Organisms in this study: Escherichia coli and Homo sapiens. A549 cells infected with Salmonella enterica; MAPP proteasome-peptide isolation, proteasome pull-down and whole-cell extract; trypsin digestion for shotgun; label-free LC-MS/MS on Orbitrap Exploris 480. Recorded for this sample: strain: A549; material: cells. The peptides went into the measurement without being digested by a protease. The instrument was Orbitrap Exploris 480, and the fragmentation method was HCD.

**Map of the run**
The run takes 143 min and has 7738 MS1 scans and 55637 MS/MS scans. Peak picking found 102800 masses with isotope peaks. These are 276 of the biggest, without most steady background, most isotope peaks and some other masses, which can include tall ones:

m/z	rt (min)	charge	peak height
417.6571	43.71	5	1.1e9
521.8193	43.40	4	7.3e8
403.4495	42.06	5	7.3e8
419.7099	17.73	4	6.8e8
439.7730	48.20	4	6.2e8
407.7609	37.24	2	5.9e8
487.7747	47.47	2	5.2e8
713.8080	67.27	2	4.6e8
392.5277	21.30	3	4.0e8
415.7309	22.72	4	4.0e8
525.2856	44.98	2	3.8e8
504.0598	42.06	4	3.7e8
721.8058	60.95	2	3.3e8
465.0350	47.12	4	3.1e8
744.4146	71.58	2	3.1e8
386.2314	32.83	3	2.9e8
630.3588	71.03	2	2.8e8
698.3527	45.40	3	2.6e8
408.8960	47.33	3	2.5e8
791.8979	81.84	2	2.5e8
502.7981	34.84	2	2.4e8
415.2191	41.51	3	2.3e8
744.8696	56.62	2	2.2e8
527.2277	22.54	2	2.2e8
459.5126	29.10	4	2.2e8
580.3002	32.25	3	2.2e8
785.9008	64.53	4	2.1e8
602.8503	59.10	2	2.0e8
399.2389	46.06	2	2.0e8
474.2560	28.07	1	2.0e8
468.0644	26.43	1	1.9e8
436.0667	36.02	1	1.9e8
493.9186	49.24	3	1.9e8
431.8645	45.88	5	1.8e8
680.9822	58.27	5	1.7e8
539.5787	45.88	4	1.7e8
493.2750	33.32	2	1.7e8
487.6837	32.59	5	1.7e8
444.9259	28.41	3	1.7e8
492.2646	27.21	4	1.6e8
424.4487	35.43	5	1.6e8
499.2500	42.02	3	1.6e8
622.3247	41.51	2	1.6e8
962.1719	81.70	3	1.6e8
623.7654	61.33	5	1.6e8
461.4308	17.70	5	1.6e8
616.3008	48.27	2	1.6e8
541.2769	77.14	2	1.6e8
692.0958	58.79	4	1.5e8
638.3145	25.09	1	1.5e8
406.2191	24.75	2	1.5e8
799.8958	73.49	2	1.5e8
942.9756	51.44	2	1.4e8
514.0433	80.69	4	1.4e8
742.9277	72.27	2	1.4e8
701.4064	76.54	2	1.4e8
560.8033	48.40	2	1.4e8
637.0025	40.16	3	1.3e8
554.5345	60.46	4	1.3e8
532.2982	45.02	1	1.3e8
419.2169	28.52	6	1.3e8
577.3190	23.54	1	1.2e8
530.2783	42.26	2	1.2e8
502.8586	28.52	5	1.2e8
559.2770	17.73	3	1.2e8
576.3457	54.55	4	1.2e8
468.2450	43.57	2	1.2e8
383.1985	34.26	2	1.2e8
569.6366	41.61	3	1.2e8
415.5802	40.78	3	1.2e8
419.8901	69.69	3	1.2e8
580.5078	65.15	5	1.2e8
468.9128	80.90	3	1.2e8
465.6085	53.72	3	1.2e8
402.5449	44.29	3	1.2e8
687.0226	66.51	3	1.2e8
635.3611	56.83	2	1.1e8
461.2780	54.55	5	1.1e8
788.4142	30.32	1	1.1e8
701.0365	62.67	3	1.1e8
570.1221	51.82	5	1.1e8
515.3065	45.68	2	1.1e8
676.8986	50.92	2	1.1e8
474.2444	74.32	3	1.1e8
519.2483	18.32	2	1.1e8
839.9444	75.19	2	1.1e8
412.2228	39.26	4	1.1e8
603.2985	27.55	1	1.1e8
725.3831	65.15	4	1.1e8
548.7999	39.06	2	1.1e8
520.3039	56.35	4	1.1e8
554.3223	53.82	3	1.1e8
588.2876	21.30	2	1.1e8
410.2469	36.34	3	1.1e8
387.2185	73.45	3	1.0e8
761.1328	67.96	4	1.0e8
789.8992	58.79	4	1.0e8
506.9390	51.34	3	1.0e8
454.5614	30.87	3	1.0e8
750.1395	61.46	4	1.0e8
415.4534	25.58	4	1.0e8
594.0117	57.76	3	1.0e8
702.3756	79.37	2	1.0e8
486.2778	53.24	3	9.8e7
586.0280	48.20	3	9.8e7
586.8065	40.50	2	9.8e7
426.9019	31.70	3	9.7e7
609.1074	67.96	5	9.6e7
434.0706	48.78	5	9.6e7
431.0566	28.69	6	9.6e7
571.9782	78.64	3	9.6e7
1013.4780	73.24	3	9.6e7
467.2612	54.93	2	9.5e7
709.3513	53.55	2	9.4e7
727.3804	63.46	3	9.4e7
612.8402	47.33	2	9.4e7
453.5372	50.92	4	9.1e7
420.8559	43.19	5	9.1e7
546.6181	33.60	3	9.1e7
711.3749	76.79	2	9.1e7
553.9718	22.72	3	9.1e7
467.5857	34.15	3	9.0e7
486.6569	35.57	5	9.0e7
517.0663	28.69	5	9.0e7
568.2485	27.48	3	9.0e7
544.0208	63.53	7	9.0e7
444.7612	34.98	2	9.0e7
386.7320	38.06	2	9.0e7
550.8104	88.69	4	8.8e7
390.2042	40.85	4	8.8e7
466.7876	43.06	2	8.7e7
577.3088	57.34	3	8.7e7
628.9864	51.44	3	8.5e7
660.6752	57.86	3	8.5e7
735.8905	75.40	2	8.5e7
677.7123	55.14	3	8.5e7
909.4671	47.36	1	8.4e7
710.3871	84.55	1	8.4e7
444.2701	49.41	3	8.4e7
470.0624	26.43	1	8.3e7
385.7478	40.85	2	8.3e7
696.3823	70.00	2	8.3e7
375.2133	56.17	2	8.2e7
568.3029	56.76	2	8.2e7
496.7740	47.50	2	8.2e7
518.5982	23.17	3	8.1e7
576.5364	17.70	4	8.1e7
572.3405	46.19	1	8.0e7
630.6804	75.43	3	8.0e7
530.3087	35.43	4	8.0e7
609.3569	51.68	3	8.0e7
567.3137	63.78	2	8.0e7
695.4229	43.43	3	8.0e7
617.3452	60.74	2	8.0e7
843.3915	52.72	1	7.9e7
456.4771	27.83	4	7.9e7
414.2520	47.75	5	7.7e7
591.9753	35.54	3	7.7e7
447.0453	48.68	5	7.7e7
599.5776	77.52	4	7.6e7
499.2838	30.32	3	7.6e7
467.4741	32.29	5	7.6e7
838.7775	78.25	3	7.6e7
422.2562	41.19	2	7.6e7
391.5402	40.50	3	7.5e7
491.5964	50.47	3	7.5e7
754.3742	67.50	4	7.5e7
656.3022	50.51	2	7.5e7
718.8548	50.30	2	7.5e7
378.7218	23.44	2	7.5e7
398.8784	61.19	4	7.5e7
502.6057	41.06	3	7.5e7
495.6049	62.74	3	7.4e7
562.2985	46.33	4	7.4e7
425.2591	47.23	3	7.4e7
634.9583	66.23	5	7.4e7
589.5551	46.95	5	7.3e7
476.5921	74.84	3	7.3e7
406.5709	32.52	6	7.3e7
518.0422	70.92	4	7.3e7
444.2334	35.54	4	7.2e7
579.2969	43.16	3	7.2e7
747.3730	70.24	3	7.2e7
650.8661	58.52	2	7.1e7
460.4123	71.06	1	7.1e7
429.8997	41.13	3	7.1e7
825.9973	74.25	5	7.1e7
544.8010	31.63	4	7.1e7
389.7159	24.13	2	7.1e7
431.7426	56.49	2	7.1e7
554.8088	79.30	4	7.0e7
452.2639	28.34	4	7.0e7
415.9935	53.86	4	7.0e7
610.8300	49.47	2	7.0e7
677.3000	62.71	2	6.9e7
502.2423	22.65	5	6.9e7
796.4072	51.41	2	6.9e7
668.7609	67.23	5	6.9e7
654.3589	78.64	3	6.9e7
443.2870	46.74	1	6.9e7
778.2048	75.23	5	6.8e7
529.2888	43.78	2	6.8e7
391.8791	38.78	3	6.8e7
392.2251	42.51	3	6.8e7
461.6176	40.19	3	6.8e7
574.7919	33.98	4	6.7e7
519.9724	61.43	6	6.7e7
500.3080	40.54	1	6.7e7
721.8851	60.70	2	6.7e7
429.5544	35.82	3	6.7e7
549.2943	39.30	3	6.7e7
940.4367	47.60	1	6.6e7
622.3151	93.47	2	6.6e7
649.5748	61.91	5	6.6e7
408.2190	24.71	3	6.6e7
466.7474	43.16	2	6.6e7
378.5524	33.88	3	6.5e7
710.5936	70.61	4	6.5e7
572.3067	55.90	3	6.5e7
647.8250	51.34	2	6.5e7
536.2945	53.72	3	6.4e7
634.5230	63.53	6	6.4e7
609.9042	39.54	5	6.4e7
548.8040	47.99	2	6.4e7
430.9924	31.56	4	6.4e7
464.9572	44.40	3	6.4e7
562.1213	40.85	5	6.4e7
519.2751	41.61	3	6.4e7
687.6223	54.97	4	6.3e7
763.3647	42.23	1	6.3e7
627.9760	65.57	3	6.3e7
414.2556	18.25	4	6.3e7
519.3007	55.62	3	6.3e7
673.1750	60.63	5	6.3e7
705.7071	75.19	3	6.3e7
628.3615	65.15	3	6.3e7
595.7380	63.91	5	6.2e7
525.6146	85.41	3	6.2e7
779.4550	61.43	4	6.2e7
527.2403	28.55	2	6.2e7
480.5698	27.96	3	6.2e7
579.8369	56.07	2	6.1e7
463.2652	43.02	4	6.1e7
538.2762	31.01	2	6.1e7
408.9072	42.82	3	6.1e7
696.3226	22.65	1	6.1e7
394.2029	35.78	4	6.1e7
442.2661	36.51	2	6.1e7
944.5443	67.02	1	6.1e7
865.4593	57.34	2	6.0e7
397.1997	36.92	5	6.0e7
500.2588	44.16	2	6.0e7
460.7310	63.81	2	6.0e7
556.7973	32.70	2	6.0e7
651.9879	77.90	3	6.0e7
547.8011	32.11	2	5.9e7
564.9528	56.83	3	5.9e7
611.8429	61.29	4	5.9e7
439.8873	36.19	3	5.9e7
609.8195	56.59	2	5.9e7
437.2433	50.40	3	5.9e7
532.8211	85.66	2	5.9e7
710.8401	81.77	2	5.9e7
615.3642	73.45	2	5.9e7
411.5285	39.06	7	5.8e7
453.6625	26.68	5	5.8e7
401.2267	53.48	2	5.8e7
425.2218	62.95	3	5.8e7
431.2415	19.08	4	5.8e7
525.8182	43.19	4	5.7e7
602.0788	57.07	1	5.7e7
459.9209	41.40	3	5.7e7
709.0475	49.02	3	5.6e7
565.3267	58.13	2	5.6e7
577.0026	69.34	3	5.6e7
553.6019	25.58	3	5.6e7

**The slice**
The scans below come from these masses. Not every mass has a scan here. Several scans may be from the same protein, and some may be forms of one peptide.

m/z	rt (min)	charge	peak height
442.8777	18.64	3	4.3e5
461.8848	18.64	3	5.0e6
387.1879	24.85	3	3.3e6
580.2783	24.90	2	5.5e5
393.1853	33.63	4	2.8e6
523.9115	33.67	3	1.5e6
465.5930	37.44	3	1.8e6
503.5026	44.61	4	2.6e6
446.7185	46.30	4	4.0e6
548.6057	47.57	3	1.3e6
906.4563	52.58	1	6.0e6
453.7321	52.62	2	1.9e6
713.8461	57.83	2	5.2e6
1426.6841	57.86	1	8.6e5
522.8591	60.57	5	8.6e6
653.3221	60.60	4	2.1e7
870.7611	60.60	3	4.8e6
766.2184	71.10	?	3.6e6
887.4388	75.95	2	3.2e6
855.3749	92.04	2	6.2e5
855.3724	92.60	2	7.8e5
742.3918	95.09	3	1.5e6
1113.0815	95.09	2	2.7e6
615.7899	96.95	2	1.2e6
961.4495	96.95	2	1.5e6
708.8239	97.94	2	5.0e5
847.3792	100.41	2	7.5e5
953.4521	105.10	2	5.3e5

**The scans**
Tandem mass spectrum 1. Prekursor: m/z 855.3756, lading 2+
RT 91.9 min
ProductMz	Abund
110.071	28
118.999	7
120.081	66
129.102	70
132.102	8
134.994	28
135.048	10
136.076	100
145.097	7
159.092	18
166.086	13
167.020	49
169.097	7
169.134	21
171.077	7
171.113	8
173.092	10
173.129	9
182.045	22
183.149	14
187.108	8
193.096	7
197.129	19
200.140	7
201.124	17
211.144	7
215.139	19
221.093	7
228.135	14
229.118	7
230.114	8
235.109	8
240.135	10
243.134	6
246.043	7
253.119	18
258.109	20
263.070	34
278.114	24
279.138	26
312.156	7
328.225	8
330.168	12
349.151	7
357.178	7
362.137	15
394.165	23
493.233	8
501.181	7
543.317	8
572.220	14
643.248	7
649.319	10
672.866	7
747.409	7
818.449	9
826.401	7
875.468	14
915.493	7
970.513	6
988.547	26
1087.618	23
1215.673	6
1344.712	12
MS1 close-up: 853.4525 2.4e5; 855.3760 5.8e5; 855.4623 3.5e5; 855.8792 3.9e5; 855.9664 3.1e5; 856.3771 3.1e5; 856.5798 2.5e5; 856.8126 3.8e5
Hits: {"GGYADGESFLGYVDM[Oxidation]L": "90%"}
Source protein: Proteasome subunit beta type-4 (PSMB4, P28070)
Peak labels:
- y1, 132.102
- y2, 279.138
- y3, 394.165
- y4, 493.233
- y7, 826.401
- b3, 278.114
- b4, 349.151
- y2-CH4SO, 215.139
- y3-CH4SO, 330.168
- y6-CH4SO, 649.319
- VDM[Oxidation] internal, 362.137
- F immonium, 120.081
- Y immonium, 136.076

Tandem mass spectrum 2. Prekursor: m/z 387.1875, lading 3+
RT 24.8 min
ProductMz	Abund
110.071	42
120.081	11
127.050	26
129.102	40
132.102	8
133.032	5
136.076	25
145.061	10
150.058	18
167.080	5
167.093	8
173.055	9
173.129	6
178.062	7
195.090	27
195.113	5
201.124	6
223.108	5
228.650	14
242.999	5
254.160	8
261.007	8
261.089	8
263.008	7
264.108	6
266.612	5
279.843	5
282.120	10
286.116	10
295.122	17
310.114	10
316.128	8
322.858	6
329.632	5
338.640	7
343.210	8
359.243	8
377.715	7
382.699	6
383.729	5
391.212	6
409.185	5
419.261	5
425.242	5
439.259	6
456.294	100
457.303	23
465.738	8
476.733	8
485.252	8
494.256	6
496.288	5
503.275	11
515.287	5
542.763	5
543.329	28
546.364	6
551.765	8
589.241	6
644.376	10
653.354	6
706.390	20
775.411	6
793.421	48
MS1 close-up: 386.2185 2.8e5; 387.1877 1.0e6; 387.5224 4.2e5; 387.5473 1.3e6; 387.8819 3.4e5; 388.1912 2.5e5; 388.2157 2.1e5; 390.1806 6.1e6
Hits: {"GDGHSYSPRAI": "99%"}
Source protein: Proteasome subunit beta type-4 (PSMB4, P28070)
Peak labels:
- y1, 132.102
- y3, 359.243
- y4, 456.294
- y4(2+), 228.650
- y5, 543.329
- y6, 706.390
- y7, 793.421
- y8(2+), 465.738
- y9(2+), 494.256
- y10(2+), 551.765
- b2, 173.055
- y4-NH3, 439.259
- y7-H2O, 775.411
- y9-H2O(2+), 485.252
- y10-H2O(2+), 542.763
- a2, 145.061
- GH-CO internal, 167.093
- GH internal, 195.090
- PR internal, 254.160
- GHS-H2O internal, 264.108
- GHS internal, 282.120
- DGH internal, 310.114
- H immonium, 110.071
- Y immonium, 136.076

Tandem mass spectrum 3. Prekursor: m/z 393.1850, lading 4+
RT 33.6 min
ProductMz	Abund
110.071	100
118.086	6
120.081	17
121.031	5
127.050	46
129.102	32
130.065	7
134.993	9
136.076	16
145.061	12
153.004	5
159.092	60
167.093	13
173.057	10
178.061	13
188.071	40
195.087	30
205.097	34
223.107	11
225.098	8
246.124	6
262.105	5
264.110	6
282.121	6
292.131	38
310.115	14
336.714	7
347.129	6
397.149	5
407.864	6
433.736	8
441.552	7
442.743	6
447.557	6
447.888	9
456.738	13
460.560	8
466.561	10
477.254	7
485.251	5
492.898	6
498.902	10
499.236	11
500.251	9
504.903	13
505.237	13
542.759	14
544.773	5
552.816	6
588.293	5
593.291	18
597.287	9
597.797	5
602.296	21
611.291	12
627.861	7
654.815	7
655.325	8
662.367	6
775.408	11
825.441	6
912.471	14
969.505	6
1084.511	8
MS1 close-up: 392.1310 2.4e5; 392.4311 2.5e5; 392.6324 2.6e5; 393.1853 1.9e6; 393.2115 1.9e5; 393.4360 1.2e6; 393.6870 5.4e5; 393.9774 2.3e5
Hits: {"GDGHSYSPRAIHSW": "99%"}
Source protein: Proteasome subunit beta type-4 (PSMB4, P28070)
Peak labels:
- y1, 205.097
- y2, 292.131
- y7(2+), 433.736
- y8(2+), 477.254
- y10(2+), 602.296
- y11(3+), 447.557
- y12(3+), 466.561
- y13(3+), 504.903
- b2, 173.057
- y10-H2O(2+), 593.291
- a2, 145.061
- GH-CO internal, 167.093
- GH internal, 195.087
- HS internal, 225.098
- GHS-H2O internal, 264.110
- GHS internal, 282.121
- DGH internal, 310.115
- DGHS internal, 397.149
- H immonium, 110.071
- Y immonium, 136.076
- W immonium, 159.092
- y11(3+)+i, 447.888
- y13(3+)+i, 505.237

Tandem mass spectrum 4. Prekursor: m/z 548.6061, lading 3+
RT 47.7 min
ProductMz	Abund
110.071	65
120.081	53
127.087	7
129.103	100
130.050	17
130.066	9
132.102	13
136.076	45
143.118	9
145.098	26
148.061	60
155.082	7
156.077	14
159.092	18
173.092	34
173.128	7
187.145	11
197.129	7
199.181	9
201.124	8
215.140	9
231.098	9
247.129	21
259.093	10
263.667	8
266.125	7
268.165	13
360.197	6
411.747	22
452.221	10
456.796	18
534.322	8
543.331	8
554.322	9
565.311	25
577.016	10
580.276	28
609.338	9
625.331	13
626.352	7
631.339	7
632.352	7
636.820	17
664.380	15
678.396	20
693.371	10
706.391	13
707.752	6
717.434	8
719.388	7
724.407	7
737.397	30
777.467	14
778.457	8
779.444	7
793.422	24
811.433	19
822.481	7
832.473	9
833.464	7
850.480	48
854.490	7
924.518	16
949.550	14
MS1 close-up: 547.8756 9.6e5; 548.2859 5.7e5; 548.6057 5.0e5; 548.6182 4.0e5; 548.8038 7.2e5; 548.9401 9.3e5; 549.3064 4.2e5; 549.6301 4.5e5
Against scan 2, the neutral mass is about 484.26 Da heavier. The peaks in common include scan 2's y1, y5, y6 and y7.
Hits: {"EELLGDGHSYSPRAI": "99%"}
Source protein: Proteasome subunit beta type-4 (PSMB4, P28070)
Peak labels:
- y1, 132.102
- y5, 543.331
- y6, 706.391
- y7, 793.422
- y11(2+), 580.276
- y12(2+), 636.820
- y13(2+), 693.371
- b2, 259.093
- a2, 231.098
- H immonium, 110.071
- Y immonium, 136.076

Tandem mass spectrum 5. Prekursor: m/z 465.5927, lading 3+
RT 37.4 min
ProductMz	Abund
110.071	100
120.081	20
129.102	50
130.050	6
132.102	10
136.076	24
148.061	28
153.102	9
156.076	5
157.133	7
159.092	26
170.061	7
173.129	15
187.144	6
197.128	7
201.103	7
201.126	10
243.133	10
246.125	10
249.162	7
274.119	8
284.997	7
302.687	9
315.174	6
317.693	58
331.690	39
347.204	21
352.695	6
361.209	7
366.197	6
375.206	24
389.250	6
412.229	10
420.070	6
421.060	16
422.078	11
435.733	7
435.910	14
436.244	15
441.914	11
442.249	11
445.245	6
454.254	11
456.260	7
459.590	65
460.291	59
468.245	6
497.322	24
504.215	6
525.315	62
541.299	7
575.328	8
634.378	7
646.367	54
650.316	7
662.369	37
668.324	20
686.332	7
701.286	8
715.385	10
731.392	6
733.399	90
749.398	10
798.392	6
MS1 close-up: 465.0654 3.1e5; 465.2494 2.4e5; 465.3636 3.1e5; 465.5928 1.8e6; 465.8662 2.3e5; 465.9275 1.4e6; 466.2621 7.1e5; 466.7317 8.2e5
Hits: {"SPRAIHSWLTRA": "99%"}
Source protein: Proteasome subunit beta type-4 (PSMB4, P28070)
Peak labels:
- y3, 347.204
- y4, 460.291
- y5, 646.367
- y6, 733.399
- y7(2+), 435.733
- b4, 412.229
- b5, 525.315
- b6, 662.369
- b6(2+), 331.690
- b7, 749.398
- b7(2+), 375.206
- b8(2+), 468.245
- y5-NH3(2+), 315.174
- y6-H2O, 715.385
- b7-H2O, 731.392
- b7-H2O(2+), 366.197
- a5, 497.322
- a6, 634.378
- parent-H2O(3+), 459.590
- SW-CO internal, 246.125
- SW internal, 274.119
- H immonium, 110.071
- W immonium, 159.092

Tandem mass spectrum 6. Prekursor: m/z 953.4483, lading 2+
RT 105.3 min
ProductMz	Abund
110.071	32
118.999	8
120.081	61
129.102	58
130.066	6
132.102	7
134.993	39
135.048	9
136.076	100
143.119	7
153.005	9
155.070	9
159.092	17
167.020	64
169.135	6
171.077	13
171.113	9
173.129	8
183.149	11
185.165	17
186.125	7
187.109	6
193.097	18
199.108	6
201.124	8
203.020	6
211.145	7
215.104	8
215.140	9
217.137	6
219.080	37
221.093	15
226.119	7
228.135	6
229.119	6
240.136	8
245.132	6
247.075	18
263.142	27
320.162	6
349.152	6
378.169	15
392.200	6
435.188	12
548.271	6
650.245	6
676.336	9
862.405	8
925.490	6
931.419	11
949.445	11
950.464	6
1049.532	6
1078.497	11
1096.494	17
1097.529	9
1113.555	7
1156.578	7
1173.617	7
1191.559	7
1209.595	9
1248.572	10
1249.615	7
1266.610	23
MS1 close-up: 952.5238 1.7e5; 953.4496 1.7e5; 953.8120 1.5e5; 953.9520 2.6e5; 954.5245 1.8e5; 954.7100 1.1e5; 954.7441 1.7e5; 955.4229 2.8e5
Hits: {"VIGGYADGESFLGYVDML": "90%"}
Source protein: Proteasome subunit beta type-4 (PSMB4, P28070)
Peak labels:
- y1, 132.102
- y2, 263.142
- y3, 378.169
- b7, 676.336
- b9, 862.405
- b11, 1096.494
- b12, 1209.595
- b13, 1266.610
- y2-H2O, 245.132
- b10-H2O, 931.419
- b11-H2O, 1078.497
- b12-H2O, 1191.559
- b13-H2O, 1248.572
- a2, 185.165
- IGG internal, 228.135
- GYV internal, 320.162
- GGYA internal, 349.152
- GYVD internal, 435.188
- F immonium, 120.081
- Y immonium, 136.076

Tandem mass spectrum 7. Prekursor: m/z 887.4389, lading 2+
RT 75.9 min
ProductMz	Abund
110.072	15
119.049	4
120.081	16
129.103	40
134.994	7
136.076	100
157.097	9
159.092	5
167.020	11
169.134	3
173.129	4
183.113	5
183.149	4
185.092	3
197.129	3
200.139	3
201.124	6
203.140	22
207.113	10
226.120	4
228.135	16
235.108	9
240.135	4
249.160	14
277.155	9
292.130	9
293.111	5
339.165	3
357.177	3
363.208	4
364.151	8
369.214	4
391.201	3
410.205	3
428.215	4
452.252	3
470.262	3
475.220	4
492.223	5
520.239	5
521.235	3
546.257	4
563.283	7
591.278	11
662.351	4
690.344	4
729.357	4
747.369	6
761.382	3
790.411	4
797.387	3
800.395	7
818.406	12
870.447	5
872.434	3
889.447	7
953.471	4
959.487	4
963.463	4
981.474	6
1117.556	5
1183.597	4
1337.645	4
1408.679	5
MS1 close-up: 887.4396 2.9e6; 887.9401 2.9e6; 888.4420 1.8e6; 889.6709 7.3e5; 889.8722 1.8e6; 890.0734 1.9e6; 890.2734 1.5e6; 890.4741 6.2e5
Hits: {"GVAYEAPSLATGYGAYLA": "99%"}
Source protein: Proteasome subunit beta type-4 (PSMB4, P28070)
Peak labels:
- y2, 203.140
- y12, 1183.597
- b2, 157.097
- b3, 228.135
- b4, 391.201
- b5, 520.239
- b6, 591.278
- b10, 959.487
- b12, 1117.556
- b14, 1337.645
- b15, 1408.679
- y8-H2O, 797.387
- a2, 129.103
- a3, 200.139
- a6, 563.283
- SL-CO internal, 173.129
- SL-H2O internal, 183.113
- PS internal, 185.092
- SL internal, 201.124
- AY-CO internal, 207.113
- AY internal, 235.108
- YL-CO internal, 249.160
- YL internal, 277.155
- YGA internal, 292.130
- YE internal, 293.111
- AYE internal, 364.151
- APSL internal, 369.214
- PSLAT internal, 470.262
- Y immonium, 136.076

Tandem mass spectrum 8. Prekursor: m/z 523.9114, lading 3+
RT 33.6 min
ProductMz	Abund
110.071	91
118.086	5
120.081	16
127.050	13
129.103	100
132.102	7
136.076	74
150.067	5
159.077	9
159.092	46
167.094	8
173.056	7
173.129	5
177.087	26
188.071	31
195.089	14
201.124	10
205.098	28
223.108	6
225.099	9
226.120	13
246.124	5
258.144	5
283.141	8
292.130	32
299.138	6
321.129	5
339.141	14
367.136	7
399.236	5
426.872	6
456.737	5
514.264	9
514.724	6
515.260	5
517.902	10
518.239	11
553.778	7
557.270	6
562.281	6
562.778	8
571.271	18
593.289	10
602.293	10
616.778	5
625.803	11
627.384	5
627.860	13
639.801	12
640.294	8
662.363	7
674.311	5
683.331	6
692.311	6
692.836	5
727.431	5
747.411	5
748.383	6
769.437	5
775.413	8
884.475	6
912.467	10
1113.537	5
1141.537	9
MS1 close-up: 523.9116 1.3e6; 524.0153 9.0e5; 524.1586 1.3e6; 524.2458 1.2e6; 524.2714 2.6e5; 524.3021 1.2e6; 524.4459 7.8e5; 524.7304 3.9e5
Same neutral mass as scan 3, in a different charge state and at about the same time. The peaks in common include that scan's b2, y1, y2 and y10(2+).
Hits: {"GDGHSYSPRAIHSW": "90%"}
Source protein: Proteasome subunit beta type-4 (PSMB4, P28070)
Peak labels:
- y1, 205.098
- y2, 292.130
- y10(2+), 602.293
- b2, 173.056
- b4, 367.136
- b10(2+), 514.724
- b11, 1141.537
- b11(2+), 571.271
- b12(2+), 639.801
- b13(2+), 683.331
- y10-H2O(2+), 593.289
- b13-H2O(2+), 674.311
- a4, 339.141
- a11, 1113.537
- parent-H2O(3+), 517.902
- parent-NH3(3+), 518.239
- GH-CO internal, 167.094
- GH internal, 195.089
- HS internal, 225.099
- H immonium, 110.071
- Y immonium, 136.076
- W immonium, 159.092

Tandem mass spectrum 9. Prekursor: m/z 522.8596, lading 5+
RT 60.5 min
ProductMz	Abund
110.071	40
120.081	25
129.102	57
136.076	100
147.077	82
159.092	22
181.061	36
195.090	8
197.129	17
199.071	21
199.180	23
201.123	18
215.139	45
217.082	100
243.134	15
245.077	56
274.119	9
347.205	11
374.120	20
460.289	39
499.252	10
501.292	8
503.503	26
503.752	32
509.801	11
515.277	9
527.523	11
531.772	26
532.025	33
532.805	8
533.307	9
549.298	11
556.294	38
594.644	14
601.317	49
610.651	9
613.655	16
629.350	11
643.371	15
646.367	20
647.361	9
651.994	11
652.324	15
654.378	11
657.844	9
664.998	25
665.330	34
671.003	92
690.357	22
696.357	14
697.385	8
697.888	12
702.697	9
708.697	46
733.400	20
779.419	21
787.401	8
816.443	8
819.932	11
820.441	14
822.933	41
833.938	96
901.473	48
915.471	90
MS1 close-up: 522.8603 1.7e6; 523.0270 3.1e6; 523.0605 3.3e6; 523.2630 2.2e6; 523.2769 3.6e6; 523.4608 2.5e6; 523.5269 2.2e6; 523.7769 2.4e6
Compared with scan 5, the neutral mass is about 1215.51 Da heavier. Recurring here: that scan's y3, y4, y5 and y6.
Hits: {"DEELLGDGHSYSPRAIHSWLTRA": "99%"}
Source protein: Proteasome subunit beta type-4 (PSMB4, P28070)
Peak labels:
- y3, 347.205
- y4, 460.289
- y5, 646.367
- y6, 733.400
- y11(2+), 654.378
- y12(2+), 697.888
- y13(2+), 779.419
- y14(2+), 822.933
- y15(3+), 594.644
- y16(3+), 613.655
- y17(3+), 651.994
- y18(3+), 671.003
- y19(3+), 708.697
- b2, 245.077
- b3, 374.120
- a2, 217.082
- H immonium, 110.071
- Y immonium, 136.076
- W immonium, 159.092
- y17(3+)+i, 652.324

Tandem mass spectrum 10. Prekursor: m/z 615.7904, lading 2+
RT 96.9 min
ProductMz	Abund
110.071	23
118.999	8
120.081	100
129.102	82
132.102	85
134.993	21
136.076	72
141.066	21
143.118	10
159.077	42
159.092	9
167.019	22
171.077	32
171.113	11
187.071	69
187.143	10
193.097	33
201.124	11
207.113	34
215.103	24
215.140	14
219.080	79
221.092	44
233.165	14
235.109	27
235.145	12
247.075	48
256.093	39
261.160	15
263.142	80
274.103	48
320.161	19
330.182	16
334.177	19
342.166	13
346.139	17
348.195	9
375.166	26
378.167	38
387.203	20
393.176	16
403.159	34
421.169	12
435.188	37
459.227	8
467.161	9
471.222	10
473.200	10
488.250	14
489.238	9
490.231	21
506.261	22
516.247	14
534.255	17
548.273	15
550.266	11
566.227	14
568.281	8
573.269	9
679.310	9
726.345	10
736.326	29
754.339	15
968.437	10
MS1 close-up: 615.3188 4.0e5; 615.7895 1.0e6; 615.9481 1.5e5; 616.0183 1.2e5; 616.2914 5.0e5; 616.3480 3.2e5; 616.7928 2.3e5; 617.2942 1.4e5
Compared with scan 6, the neutral mass is about 675.32 Da lighter. Shared peaks include that scan's y1, y2 and y3. Shifted by that mass: that scan's b11 to 421.169 (b4 here).
Hits: {"GESFLGYVDML": "99%"}
Source protein: Proteasome subunit beta type-4 (PSMB4, P28070)
Peak labels:
- y1, 132.102
- y2, 263.142
- y3, 378.167
- b2, 187.071
- b3, 274.103
- b4, 421.169
- b5, 534.255
- b7, 754.339
- b9, 968.437
- y4-H2O, 459.227
- y6-H2O, 679.310
- b3-H2O, 256.093
- b4-H2O, 403.159
- b5-H2O, 516.247
- b6-H2O, 573.269
- b7-H2O, 736.326
- a2, 159.077
- a4, 393.176
- a5, 506.261
- a7, 726.345
- LG-CO internal, 143.118
- LG internal, 171.113
- GY-CO internal, 193.097
- SF-CO internal, 207.113
- VD internal, 215.103
- DM-CO internal, 219.080
- GY internal, 221.092
- FL-CO internal, 233.165
- SF internal, 235.109
- DM internal, 247.075
- FL internal, 261.160
- GYV internal, 320.161
- LGY internal, 334.177
- GYVD internal, 435.188
- F immonium, 120.081
- Y immonium, 136.076

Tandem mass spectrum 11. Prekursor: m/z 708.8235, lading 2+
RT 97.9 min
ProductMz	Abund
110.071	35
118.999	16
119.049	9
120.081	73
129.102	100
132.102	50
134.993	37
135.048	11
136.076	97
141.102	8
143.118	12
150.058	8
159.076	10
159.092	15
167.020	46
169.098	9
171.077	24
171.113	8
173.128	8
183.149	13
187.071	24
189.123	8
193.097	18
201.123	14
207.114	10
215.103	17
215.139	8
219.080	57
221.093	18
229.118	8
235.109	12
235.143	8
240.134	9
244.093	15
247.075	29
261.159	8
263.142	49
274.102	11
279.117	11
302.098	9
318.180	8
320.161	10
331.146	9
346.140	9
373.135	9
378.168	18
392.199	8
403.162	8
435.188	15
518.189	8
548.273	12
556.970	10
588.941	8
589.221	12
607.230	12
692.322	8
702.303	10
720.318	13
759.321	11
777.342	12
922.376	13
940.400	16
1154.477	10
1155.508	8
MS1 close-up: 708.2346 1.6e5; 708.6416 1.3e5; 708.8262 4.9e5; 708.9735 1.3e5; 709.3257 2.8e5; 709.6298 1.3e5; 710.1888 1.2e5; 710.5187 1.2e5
Against scan 10, this peptide measures about 186.07 Da heavier. Shared peaks include that scan's y1, y2 and y3. Moved by the same mass: scan 10's b2 to 373.135 (b4 here), b4 to 607.230 (b6 here), b5 to 720.318 (b7 here), b7 to 940.400 (b9 here).
Hits: {"ADGESFLGYVDML": "99%"}
Source protein: Proteasome subunit beta type-4 (PSMB4, P28070)
Peak labels:
- y1, 132.102
- y2, 263.142
- y3, 378.168
- b2, 187.071
- b3, 244.093
- b4, 373.135
- b6, 607.230
- b7, 720.318
- b8, 777.342
- b9, 940.400
- b6-H2O, 589.221
- b7-H2O, 702.303
- a2, 159.076
- a7, 692.322
- GES internal, 274.102
- DGE internal, 302.098
- FLG internal, 318.180
- GYV internal, 320.161
- VDM internal, 346.140
- GYVD internal, 435.188
- F immonium, 120.081
- Y immonium, 136.076

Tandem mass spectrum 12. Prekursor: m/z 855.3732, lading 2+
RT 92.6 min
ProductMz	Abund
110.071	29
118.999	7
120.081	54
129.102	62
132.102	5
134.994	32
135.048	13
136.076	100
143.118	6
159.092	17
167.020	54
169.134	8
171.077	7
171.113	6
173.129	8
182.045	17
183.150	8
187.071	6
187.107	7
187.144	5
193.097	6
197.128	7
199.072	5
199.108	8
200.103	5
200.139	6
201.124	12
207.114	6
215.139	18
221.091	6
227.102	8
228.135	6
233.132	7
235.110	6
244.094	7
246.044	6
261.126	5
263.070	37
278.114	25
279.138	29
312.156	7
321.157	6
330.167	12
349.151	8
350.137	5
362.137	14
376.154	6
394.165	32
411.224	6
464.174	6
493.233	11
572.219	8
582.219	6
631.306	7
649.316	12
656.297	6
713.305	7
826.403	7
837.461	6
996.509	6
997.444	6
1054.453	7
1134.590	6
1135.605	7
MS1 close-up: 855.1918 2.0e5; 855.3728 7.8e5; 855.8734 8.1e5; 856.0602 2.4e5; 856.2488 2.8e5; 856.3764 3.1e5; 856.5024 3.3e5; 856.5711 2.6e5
Same precursor as scan 1. Shared peaks include scan 1's b3, b4, y1, y2, y3, y4 and y7.
Hits: {"GGYADGESFLGYVDM[Oxidation]L": "99%"}
Source protein: Proteasome subunit beta type-4 (PSMB4, P28070)
Peak labels:
- y1, 132.102
- y2, 279.138
- y3, 394.165
- y4, 493.233
- y5, 656.297
- y7, 826.403
- b3, 278.114
- b4, 349.151
- b5, 464.174
- b11, 1054.453
- y2-CH4SO, 215.139
- y2-H2O, 261.126
- y3-CH4SO, 330.167
- y3-H2O, 376.154
- y6-CH4SO, 649.316
- y9-CH4SO, 996.509
- a4, 321.157
- ADG internal, 244.094
- YAD internal, 350.137
- VDM[Oxidation] internal, 362.137
- F immonium, 120.081
- Y immonium, 136.076

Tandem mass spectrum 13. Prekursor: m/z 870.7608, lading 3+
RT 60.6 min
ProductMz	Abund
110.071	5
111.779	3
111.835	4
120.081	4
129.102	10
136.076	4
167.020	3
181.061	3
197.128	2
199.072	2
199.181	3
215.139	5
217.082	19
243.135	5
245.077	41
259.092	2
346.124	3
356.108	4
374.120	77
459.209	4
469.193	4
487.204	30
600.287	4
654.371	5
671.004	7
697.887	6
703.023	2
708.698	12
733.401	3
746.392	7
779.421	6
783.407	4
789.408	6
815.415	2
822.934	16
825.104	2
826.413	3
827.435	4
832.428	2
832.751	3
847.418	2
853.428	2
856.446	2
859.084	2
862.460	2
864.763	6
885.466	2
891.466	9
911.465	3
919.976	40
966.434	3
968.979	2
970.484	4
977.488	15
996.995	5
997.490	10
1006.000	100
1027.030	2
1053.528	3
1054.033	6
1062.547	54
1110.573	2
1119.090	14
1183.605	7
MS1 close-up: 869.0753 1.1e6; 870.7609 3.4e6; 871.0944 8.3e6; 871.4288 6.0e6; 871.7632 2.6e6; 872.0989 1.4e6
Same neutral mass as scan 9, in a different charge state and at about the same time. Shared peaks include scan 9's b2, b3, y6, y11(2+), y12(2+), y13(2+) and y14(2+).
Hits: {"DEELLGDGHSYSPRAIHSWLTRA": "99%"}
Source protein: Proteasome subunit beta type-4 (PSMB4, P28070)
Peak labels:
- y6, 733.401
- y11(2+), 654.371
- y12(2+), 697.887
- y13(2+), 779.421
- y14(2+), 822.934
- y15(2+), 891.466
- y16(2+), 919.976
- y17(2+), 977.488
- y18(2+), 1006.000
- y19(2+), 1062.547
- y20(2+), 1119.090
- y20(3+), 746.392
- y21(2+), 1183.605
- y21(3+), 789.408
- b2, 245.077
- b3, 374.120
- b4, 487.204
- b5, 600.287
- y7-NH3, 853.428
- y16-NH3(2+), 911.465
- y17-NH3(2+), 968.979
- y18-H2O(2+), 996.995
- y18-NH3(2+), 997.490
- y19-H2O(2+), 1053.528
- y19-NH3(2+), 1054.033
- y20-NH3(2+), 1110.573
- b3-H2O, 356.108
- b4-H2O, 469.193
- a2, 217.082
- a3, 346.124
- a4, 459.209
- parent-H2O(3+), 864.763
- LT-H2O internal, 197.128
- LT internal, 215.139
- EL internal, 243.135
- EE internal, 259.092
- H immonium, 110.071
- Y immonium, 136.076

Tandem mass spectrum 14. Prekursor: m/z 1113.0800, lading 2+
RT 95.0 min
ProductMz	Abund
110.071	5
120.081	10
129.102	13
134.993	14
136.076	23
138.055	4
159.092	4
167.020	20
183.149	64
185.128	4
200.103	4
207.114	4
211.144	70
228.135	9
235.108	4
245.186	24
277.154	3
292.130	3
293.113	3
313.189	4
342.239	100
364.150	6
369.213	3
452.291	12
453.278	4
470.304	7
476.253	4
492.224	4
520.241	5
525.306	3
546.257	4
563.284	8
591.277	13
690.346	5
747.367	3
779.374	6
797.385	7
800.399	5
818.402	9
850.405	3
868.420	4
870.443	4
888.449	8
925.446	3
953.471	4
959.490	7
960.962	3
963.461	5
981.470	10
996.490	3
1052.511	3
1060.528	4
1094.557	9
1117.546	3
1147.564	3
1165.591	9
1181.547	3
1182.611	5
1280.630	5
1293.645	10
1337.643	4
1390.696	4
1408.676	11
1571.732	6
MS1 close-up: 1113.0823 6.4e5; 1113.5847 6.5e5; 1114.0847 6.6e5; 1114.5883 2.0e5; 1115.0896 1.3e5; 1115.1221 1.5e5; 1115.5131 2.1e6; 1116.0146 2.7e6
Relative to scan 7, this peptide measures about 451.28 Da heavier. Recurring here: that scan's b3, b5, b6, b10, b12, b14 and b15.
Hits: {"GVAYEAPSLATGYGAYLAQPLL": "99%"}
Source protein: Proteasome subunit beta type-4 (PSMB4, P28070)
Peak labels:
- y2, 245.186
- y3, 342.239
- y4, 470.304
- b3, 228.135
- b5, 520.241
- b6, 591.277
- b9, 888.449
- b10, 959.490
- b11, 1060.528
- b12, 1117.546
- b13, 1280.630
- b14, 1337.643
- b15, 1408.676
- b16, 1571.732
- y4-H2O, 452.291
- y4-NH3, 453.278
- b9-H2O, 870.443
- a2, 129.102
- a6, 563.284
- YGA internal, 292.130
- LAQ internal, 313.189
- AYE internal, 364.150
- APSL internal, 369.213
- YLAQ internal, 476.253
- Y immonium, 136.076

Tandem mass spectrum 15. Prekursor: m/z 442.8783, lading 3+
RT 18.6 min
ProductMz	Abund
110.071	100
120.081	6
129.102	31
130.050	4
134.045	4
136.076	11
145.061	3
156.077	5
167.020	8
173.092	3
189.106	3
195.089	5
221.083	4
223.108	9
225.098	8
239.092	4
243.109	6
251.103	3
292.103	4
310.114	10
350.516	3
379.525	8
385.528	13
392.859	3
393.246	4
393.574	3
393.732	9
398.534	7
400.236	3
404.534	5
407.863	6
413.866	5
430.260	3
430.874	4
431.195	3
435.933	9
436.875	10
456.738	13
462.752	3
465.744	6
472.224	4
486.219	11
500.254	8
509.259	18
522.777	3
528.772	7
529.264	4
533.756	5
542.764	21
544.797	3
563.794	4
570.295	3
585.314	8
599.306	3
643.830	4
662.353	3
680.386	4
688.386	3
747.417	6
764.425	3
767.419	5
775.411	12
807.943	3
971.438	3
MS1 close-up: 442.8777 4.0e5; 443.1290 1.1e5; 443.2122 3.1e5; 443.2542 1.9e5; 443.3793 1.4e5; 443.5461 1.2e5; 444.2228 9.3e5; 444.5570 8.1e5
Hits: {"DGHSYSPRAIHS": "99%"}
Source protein: Proteasome subunit beta type-4 (PSMB4, P28070)
Peak labels:
- y2, 243.109
- y6, 680.386
- y7, 767.419
- y8(2+), 465.744
- y9(2+), 509.259
- y10(3+), 385.528
- y11(3+), 404.534
- b3, 310.114
- b9, 971.438
- b9(2+), 486.219
- b10(2+), 542.764
- y2-H2O, 225.098
- y8-H2O(2+), 456.738
- y9-H2O(2+), 500.254
- b3-H2O, 292.103
- b10-H2O(2+), 533.756
- a2, 145.061
- parent-H2O(3+), 436.875
- GH internal, 195.089
- SY-CO internal, 223.108
- SY internal, 251.103
- H immonium, 110.071
- Y immonium, 136.076

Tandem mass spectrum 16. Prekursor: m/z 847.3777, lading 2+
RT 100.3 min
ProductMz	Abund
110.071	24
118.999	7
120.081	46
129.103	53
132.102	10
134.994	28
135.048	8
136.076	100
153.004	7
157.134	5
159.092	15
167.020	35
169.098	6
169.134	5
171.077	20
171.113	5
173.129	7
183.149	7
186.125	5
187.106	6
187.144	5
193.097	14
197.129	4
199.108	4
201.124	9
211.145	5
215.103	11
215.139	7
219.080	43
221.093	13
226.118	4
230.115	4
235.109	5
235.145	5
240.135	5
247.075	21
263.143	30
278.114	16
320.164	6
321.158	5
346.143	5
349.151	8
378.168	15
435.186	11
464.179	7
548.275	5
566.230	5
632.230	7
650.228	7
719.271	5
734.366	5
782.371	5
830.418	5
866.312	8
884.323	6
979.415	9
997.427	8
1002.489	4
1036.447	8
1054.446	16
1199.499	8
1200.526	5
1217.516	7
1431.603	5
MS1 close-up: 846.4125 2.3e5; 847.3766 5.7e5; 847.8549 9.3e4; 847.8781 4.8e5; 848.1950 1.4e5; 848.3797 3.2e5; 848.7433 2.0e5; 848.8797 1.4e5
Compared with scan 12, this peptide measures about 15.99 Da lighter. Shared peaks include that scan's b3, b4, b5, b11 and y1. Moved by the same mass: scan 12's y2 to 263.143, y3 to 378.168.
Hits: {"GGYADGESFLGYVDML": "99%"}
Source protein: Proteasome subunit beta type-4 (PSMB4, P28070)
Peak labels:
- y1, 132.102
- y2, 263.143
- y3, 378.168
- b3, 278.114
- b4, 349.151
- b5, 464.179
- b10, 997.427
- b11, 1054.446
- b12, 1217.516
- b14, 1431.603
- b7-H2O, 632.230
- b8-H2O, 719.271
- b10-H2O, 979.415
- b11-H2O, 1036.447
- b12-H2O, 1199.499
- a4, 321.158
- GYV internal, 320.164
- VDM internal, 346.143
- GYVD internal, 435.186
- F immonium, 120.081
- Y immonium, 136.076

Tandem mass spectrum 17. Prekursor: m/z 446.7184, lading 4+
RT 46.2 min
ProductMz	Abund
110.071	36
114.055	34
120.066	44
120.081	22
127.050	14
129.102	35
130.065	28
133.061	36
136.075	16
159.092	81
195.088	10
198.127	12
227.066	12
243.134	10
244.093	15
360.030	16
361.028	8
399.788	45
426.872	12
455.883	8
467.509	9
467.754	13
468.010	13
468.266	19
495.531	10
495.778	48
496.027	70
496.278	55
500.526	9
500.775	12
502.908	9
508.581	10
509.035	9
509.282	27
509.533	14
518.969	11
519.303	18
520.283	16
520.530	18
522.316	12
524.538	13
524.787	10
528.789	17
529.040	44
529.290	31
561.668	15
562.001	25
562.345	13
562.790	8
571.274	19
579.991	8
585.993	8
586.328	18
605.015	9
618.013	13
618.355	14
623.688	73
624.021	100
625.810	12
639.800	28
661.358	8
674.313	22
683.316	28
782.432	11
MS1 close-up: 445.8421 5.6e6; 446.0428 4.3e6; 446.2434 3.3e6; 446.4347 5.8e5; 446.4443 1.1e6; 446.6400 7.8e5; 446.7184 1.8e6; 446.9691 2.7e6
Hits: {"GDGHSYSPRAIHSWLT": "40%"}
Source protein: Proteasome subunit beta type-4 (PSMB4, P28070), if the peptide is right
Peak labels:
- y1, 120.066
- b11(2+), 571.274
- b12(2+), 639.800
- b12(3+), 426.872
- b13(2+), 683.316
- b13(3+), 455.883
- b13-H2O(2+), 674.313
- H immonium, 110.071
- Y immonium, 136.075
- W immonium, 159.092

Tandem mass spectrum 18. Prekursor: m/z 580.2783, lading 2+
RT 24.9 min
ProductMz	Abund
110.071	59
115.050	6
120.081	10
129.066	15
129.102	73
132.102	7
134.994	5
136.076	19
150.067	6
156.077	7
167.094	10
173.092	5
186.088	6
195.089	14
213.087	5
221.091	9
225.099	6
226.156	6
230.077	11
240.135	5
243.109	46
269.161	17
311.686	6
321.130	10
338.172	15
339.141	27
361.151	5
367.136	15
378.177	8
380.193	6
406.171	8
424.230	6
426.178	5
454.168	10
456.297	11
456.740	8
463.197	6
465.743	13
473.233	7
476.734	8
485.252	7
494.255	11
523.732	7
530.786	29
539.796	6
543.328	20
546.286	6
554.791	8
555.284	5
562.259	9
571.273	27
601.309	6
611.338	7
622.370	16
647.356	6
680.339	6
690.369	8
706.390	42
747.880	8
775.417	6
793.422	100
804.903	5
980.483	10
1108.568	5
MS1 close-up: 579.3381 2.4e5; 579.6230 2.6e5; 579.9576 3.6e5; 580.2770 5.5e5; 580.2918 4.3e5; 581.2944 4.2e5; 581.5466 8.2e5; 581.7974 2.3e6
Same neutral mass as scan 2, in a different charge state and at about the same time. Shared peaks include scan 2's y1, y4, y5, y6, y7, y8(2+) and y9(2+).
Hits: {"GDGHSYSPRAI": "99%"}
Source protein: Proteasome subunit beta type-4 (PSMB4, P28070)
Peak labels:
- y1, 132.102
- y4, 456.297
- y5, 543.328
- y6, 706.390
- y7, 793.422
- y8(2+), 465.743
- y9(2+), 494.255
- b3, 230.077
- b4, 367.136
- b5, 454.168
- y7-H2O, 775.417
- y8-H2O(2+), 456.740
- y9-H2O(2+), 485.252
- a4, 339.141
- parent-H2O(2+), 571.273
- GH-CO internal, 167.094
- GH internal, 195.089
- HS internal, 225.099
- H immonium, 110.071
- Y immonium, 136.076

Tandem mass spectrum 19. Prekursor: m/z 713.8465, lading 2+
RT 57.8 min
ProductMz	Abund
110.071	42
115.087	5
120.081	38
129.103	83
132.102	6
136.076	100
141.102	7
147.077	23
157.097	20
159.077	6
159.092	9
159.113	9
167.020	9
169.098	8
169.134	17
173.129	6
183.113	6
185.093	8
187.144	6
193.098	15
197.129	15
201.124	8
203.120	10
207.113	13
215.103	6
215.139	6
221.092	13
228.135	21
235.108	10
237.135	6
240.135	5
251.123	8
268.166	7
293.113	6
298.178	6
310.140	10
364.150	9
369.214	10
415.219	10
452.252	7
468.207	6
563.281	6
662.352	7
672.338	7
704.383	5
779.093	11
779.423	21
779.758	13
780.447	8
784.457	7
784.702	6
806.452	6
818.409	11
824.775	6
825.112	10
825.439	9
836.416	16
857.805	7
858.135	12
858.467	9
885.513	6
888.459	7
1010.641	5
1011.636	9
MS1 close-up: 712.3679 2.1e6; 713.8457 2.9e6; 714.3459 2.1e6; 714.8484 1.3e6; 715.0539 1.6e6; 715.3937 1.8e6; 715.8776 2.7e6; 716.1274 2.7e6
Against scan 7, the neutral mass is about 347.18 Da lighter. Shared peaks include scan 7's b2 and b3. Moved by the same mass: that scan's y12 to 836.416 (y9 here).
Hits: {"GVAYEAPSLATGYGA": "99%"}
Source protein: Proteasome subunit beta type-4 (PSMB4, P28070)
Peak labels:
- y2, 147.077
- y3, 310.140
- y5, 468.207
- y9, 836.416
- b2, 157.097
- b3, 228.135
- y9-H2O, 818.409
- a2, 129.103
- PSL internal, 298.178
- AYE internal, 364.150
- APSL internal, 369.214
- Y immonium, 136.076

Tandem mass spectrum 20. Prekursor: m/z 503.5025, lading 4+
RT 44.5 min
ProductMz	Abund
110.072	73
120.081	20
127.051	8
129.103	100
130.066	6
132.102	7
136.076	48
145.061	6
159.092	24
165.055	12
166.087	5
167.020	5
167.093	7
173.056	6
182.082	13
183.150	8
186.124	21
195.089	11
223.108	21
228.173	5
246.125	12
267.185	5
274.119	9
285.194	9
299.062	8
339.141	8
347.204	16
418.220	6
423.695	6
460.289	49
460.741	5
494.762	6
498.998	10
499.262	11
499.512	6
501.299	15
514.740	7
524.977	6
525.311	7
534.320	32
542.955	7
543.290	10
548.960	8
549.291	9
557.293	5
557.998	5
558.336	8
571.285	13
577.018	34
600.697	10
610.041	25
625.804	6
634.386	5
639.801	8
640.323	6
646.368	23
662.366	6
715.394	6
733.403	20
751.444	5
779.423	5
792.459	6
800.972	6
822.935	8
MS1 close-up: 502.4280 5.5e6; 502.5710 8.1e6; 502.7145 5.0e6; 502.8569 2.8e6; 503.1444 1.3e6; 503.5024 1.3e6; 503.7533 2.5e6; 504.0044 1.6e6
Compared with scan 8, the neutral mass is about 441.27 Da heavier. The peaks in common include scan 8's b2 and b12(2+). Moved by the same mass, divided by the ion's charge: scan 8's y1 to 646.368 (y5 here), y2 to 733.403 (y6 here), y10(2+) to 822.935 (y14(2+) here).
Hits: {"GDGHSYSPRAIHSWLTRA": "90%"}
Source protein: Proteasome subunit beta type-4 (PSMB4, P28070)
Peak labels:
- y3, 347.204
- y4, 460.289
- y5, 646.368
- y6, 733.403
- y13(2+), 779.423
- y14(2+), 822.935
- y14(3+), 548.960
- b2, 173.056
- b12(2+), 639.801
- y6-H2O, 715.394
- a2, 145.061
- parent-H2O(4+), 498.998
- H immonium, 110.072
- Y immonium, 136.076
- W immonium, 159.092
- y14(3+)+i, 549.291

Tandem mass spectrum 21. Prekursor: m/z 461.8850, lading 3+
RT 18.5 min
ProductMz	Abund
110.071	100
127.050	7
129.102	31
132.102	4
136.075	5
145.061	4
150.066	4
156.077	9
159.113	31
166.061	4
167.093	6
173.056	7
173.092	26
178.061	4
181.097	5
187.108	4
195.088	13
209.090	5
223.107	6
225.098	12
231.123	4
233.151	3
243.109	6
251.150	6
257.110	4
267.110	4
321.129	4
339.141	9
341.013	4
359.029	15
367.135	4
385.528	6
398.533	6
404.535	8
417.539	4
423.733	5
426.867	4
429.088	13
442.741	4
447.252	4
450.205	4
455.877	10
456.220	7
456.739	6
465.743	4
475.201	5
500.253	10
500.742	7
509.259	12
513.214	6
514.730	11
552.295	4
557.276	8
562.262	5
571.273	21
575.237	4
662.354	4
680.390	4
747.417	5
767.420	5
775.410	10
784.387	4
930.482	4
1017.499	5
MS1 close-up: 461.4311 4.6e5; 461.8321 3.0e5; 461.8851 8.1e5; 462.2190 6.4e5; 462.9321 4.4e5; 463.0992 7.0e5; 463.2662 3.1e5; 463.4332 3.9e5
Against scan 15, this peptide measures about 57.02 Da heavier. Shared peaks include scan 15's y2, y6, y7, y8(2+), y9(2+), y10(3+) and y11(3+). Shifted by that mass, divided by the ion's charge: scan 15's b3 to 367.135 (b4 here), b9(2+) to 514.730 (b10(2+) here), b10(2+) to 571.273 (b11(2+) here).
Hits: {"GDGHSYSPRAIHS": "99%"}
Source protein: Proteasome subunit beta type-4 (PSMB4, P28070)
Peak labels:
- y2, 243.109
- y6, 680.390
- y7, 767.420
- y8, 930.482
- y8(2+), 465.743
- y9(2+), 509.259
- y10(3+), 385.528
- y11(3+), 404.535
- b2, 173.056
- b4, 367.135
- b10(2+), 514.730
- b11(2+), 571.273
- y2-H2O, 225.098
- y8-H2O(2+), 456.739
- y9-H2O(2+), 500.253
- y9-NH3(2+), 500.742
- b11-H2O(2+), 562.262
- a2, 145.061
- a4, 339.141
- parent-H2O(3+), 455.877
- GH-CO internal, 167.093
- GH internal, 195.088
- IH internal, 251.150
- H immonium, 110.071
- Y immonium, 136.075

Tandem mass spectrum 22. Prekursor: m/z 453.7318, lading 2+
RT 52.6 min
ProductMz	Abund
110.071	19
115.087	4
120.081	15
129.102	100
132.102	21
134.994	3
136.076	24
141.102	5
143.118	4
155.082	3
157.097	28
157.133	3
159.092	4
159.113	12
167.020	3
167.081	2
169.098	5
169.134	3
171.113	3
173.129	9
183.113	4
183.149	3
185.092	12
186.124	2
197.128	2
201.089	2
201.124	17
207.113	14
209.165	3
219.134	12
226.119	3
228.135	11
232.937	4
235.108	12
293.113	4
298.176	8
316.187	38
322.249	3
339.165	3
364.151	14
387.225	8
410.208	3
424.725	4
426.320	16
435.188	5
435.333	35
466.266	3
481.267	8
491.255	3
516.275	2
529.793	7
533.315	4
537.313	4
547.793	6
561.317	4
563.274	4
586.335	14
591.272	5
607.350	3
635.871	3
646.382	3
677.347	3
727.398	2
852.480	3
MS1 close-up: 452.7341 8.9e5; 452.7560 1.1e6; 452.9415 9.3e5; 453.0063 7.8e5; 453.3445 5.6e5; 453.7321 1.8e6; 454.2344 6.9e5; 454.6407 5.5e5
Against scan 19, this peptide measures about 520.23 Da lighter. The peaks in common include that scan's b2 and b3. Shifted by that mass: that scan's y9 to 316.187 (y3 here).
Hits: {"GVAYEAPSL": "99%"}
Source protein: Proteasome subunit beta type-4 (PSMB4, P28070)
Peak labels:
- y1, 132.102
- y2, 219.134
- y3, 316.187
- y4, 387.225
- b2, 157.097
- b3, 228.135
- y2-H2O, 201.124
- y3-H2O, 298.176
- a2, 129.102
- AP-CO internal, 141.102
- VA-CO internal, 143.118
- PS-H2O internal, 167.081
- AP internal, 169.098
- VA internal, 171.113
- PS internal, 185.092
- EA internal, 201.089
- AY-CO internal, 207.113
- AY internal, 235.108
- YE internal, 293.113
- AYE internal, 364.151
- AYEA internal, 435.188
- Y immonium, 136.076

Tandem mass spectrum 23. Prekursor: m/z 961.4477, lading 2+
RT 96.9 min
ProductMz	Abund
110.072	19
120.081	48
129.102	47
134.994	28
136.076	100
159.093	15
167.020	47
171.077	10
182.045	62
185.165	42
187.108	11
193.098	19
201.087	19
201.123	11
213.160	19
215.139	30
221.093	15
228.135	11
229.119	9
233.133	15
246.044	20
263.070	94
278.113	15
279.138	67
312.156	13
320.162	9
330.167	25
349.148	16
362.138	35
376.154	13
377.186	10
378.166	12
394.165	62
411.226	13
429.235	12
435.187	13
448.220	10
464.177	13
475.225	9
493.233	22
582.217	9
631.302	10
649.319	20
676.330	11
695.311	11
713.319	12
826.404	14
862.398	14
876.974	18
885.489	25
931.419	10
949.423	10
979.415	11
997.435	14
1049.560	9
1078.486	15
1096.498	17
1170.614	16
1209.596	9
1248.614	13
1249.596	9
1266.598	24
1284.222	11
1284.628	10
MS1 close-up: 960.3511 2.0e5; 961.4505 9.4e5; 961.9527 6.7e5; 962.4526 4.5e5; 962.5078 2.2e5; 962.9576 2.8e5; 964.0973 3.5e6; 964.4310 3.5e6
Against scan 6, this peptide measures about 16.00 Da heavier. Shared peaks include scan 6's b7, b9, b11, b12 and b13. Moved by the same mass: that scan's y2 to 279.138, y3 to 394.165.
Hits: {"VIGGYADGESFLGYVDM[Oxidation]L": "99%"}
Source protein: Proteasome subunit beta type-4 (PSMB4, P28070)
Peak labels:
- y2, 279.138
- y3, 394.165
- y4, 493.233
- y6, 713.319
- y7, 826.404
- b2, 213.160
- b7, 676.330
- b9, 862.398
- b10, 949.423
- b11, 1096.498
- b12, 1209.596
- b13, 1266.598
- y2-CH4SO, 215.139
- y3-CH4SO, 330.167
- y3-H2O, 376.154
- y4-CH4SO, 429.235
- y4-H2O, 475.225
- y6-CH4SO, 649.319
- y6-H2O, 695.311
- b10-H2O, 931.419
- b11-H2O, 1078.486
- a2, 185.165
- IGG internal, 228.135
- GGY internal, 278.113
- GYV internal, 320.162
- VDM[Oxidation] internal, 362.138
- YVD internal, 378.166
- GYVD internal, 435.187
- F immonium, 120.081
- Y immonium, 136.076

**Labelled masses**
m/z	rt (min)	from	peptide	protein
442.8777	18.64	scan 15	DGHSYSPRAIHS	PSMB4
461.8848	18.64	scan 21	GDGHSYSPRAIHS	PSMB4
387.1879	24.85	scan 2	GDGHSYSPRAI	PSMB4
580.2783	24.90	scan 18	GDGHSYSPRAI	PSMB4
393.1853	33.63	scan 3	GDGHSYSPRAIHSW	PSMB4
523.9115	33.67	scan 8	GDGHSYSPRAIHSW	PSMB4
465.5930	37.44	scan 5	SPRAIHSWLTRA	PSMB4
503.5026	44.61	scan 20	GDGHSYSPRAIHSWLTRA	PSMB4
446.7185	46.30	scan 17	GDGHSYSPRAIHSWLT (only a guess)	PSMB4, if the peptide is right
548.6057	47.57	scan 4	EELLGDGHSYSPRAI	PSMB4
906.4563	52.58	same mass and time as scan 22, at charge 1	GVAYEAPSL	PSMB4
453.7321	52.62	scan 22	GVAYEAPSL	PSMB4
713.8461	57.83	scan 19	GVAYEAPSLATGYGA	PSMB4
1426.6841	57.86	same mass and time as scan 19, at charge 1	GVAYEAPSLATGYGA	PSMB4
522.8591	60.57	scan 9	DEELLGDGHSYSPRAIHSWLTRA	PSMB4
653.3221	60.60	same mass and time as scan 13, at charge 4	DEELLGDGHSYSPRAIHSWLTRA	PSMB4
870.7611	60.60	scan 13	DEELLGDGHSYSPRAIHSWLTRA	PSMB4
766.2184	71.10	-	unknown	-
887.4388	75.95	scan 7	GVAYEAPSLATGYGAYLA	PSMB4
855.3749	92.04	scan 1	GGYADGESFLGYVDM[Oxidation]L	PSMB4
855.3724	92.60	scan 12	GGYADGESFLGYVDM[Oxidation]L	PSMB4
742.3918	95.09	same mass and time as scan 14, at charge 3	GVAYEAPSLATGYGAYLAQPLL	PSMB4
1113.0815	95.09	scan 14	GVAYEAPSLATGYGAYLAQPLL	PSMB4
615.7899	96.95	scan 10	GESFLGYVDML	PSMB4
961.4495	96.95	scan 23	VIGGYADGESFLGYVDM[Oxidation]L	PSMB4
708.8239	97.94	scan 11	ADGESFLGYVDML	PSMB4
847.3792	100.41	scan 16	GGYADGESFLGYVDML	PSMB4
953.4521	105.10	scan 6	VIGGYADGESFLGYVDML	PSMB4

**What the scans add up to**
- Scans 1, 2, 3, 4, 5, 6, 7, 8, 9, 10, 11, 12, 13, 14, 15, 16, 18, 19, 20, 21, 22 and 23: 16 peptides of Proteasome subunit beta type-4 (PSMB4, P28070). These scans cover residues 118-140 and 156-195 of its 264 residues. Scan 17 may belong here too.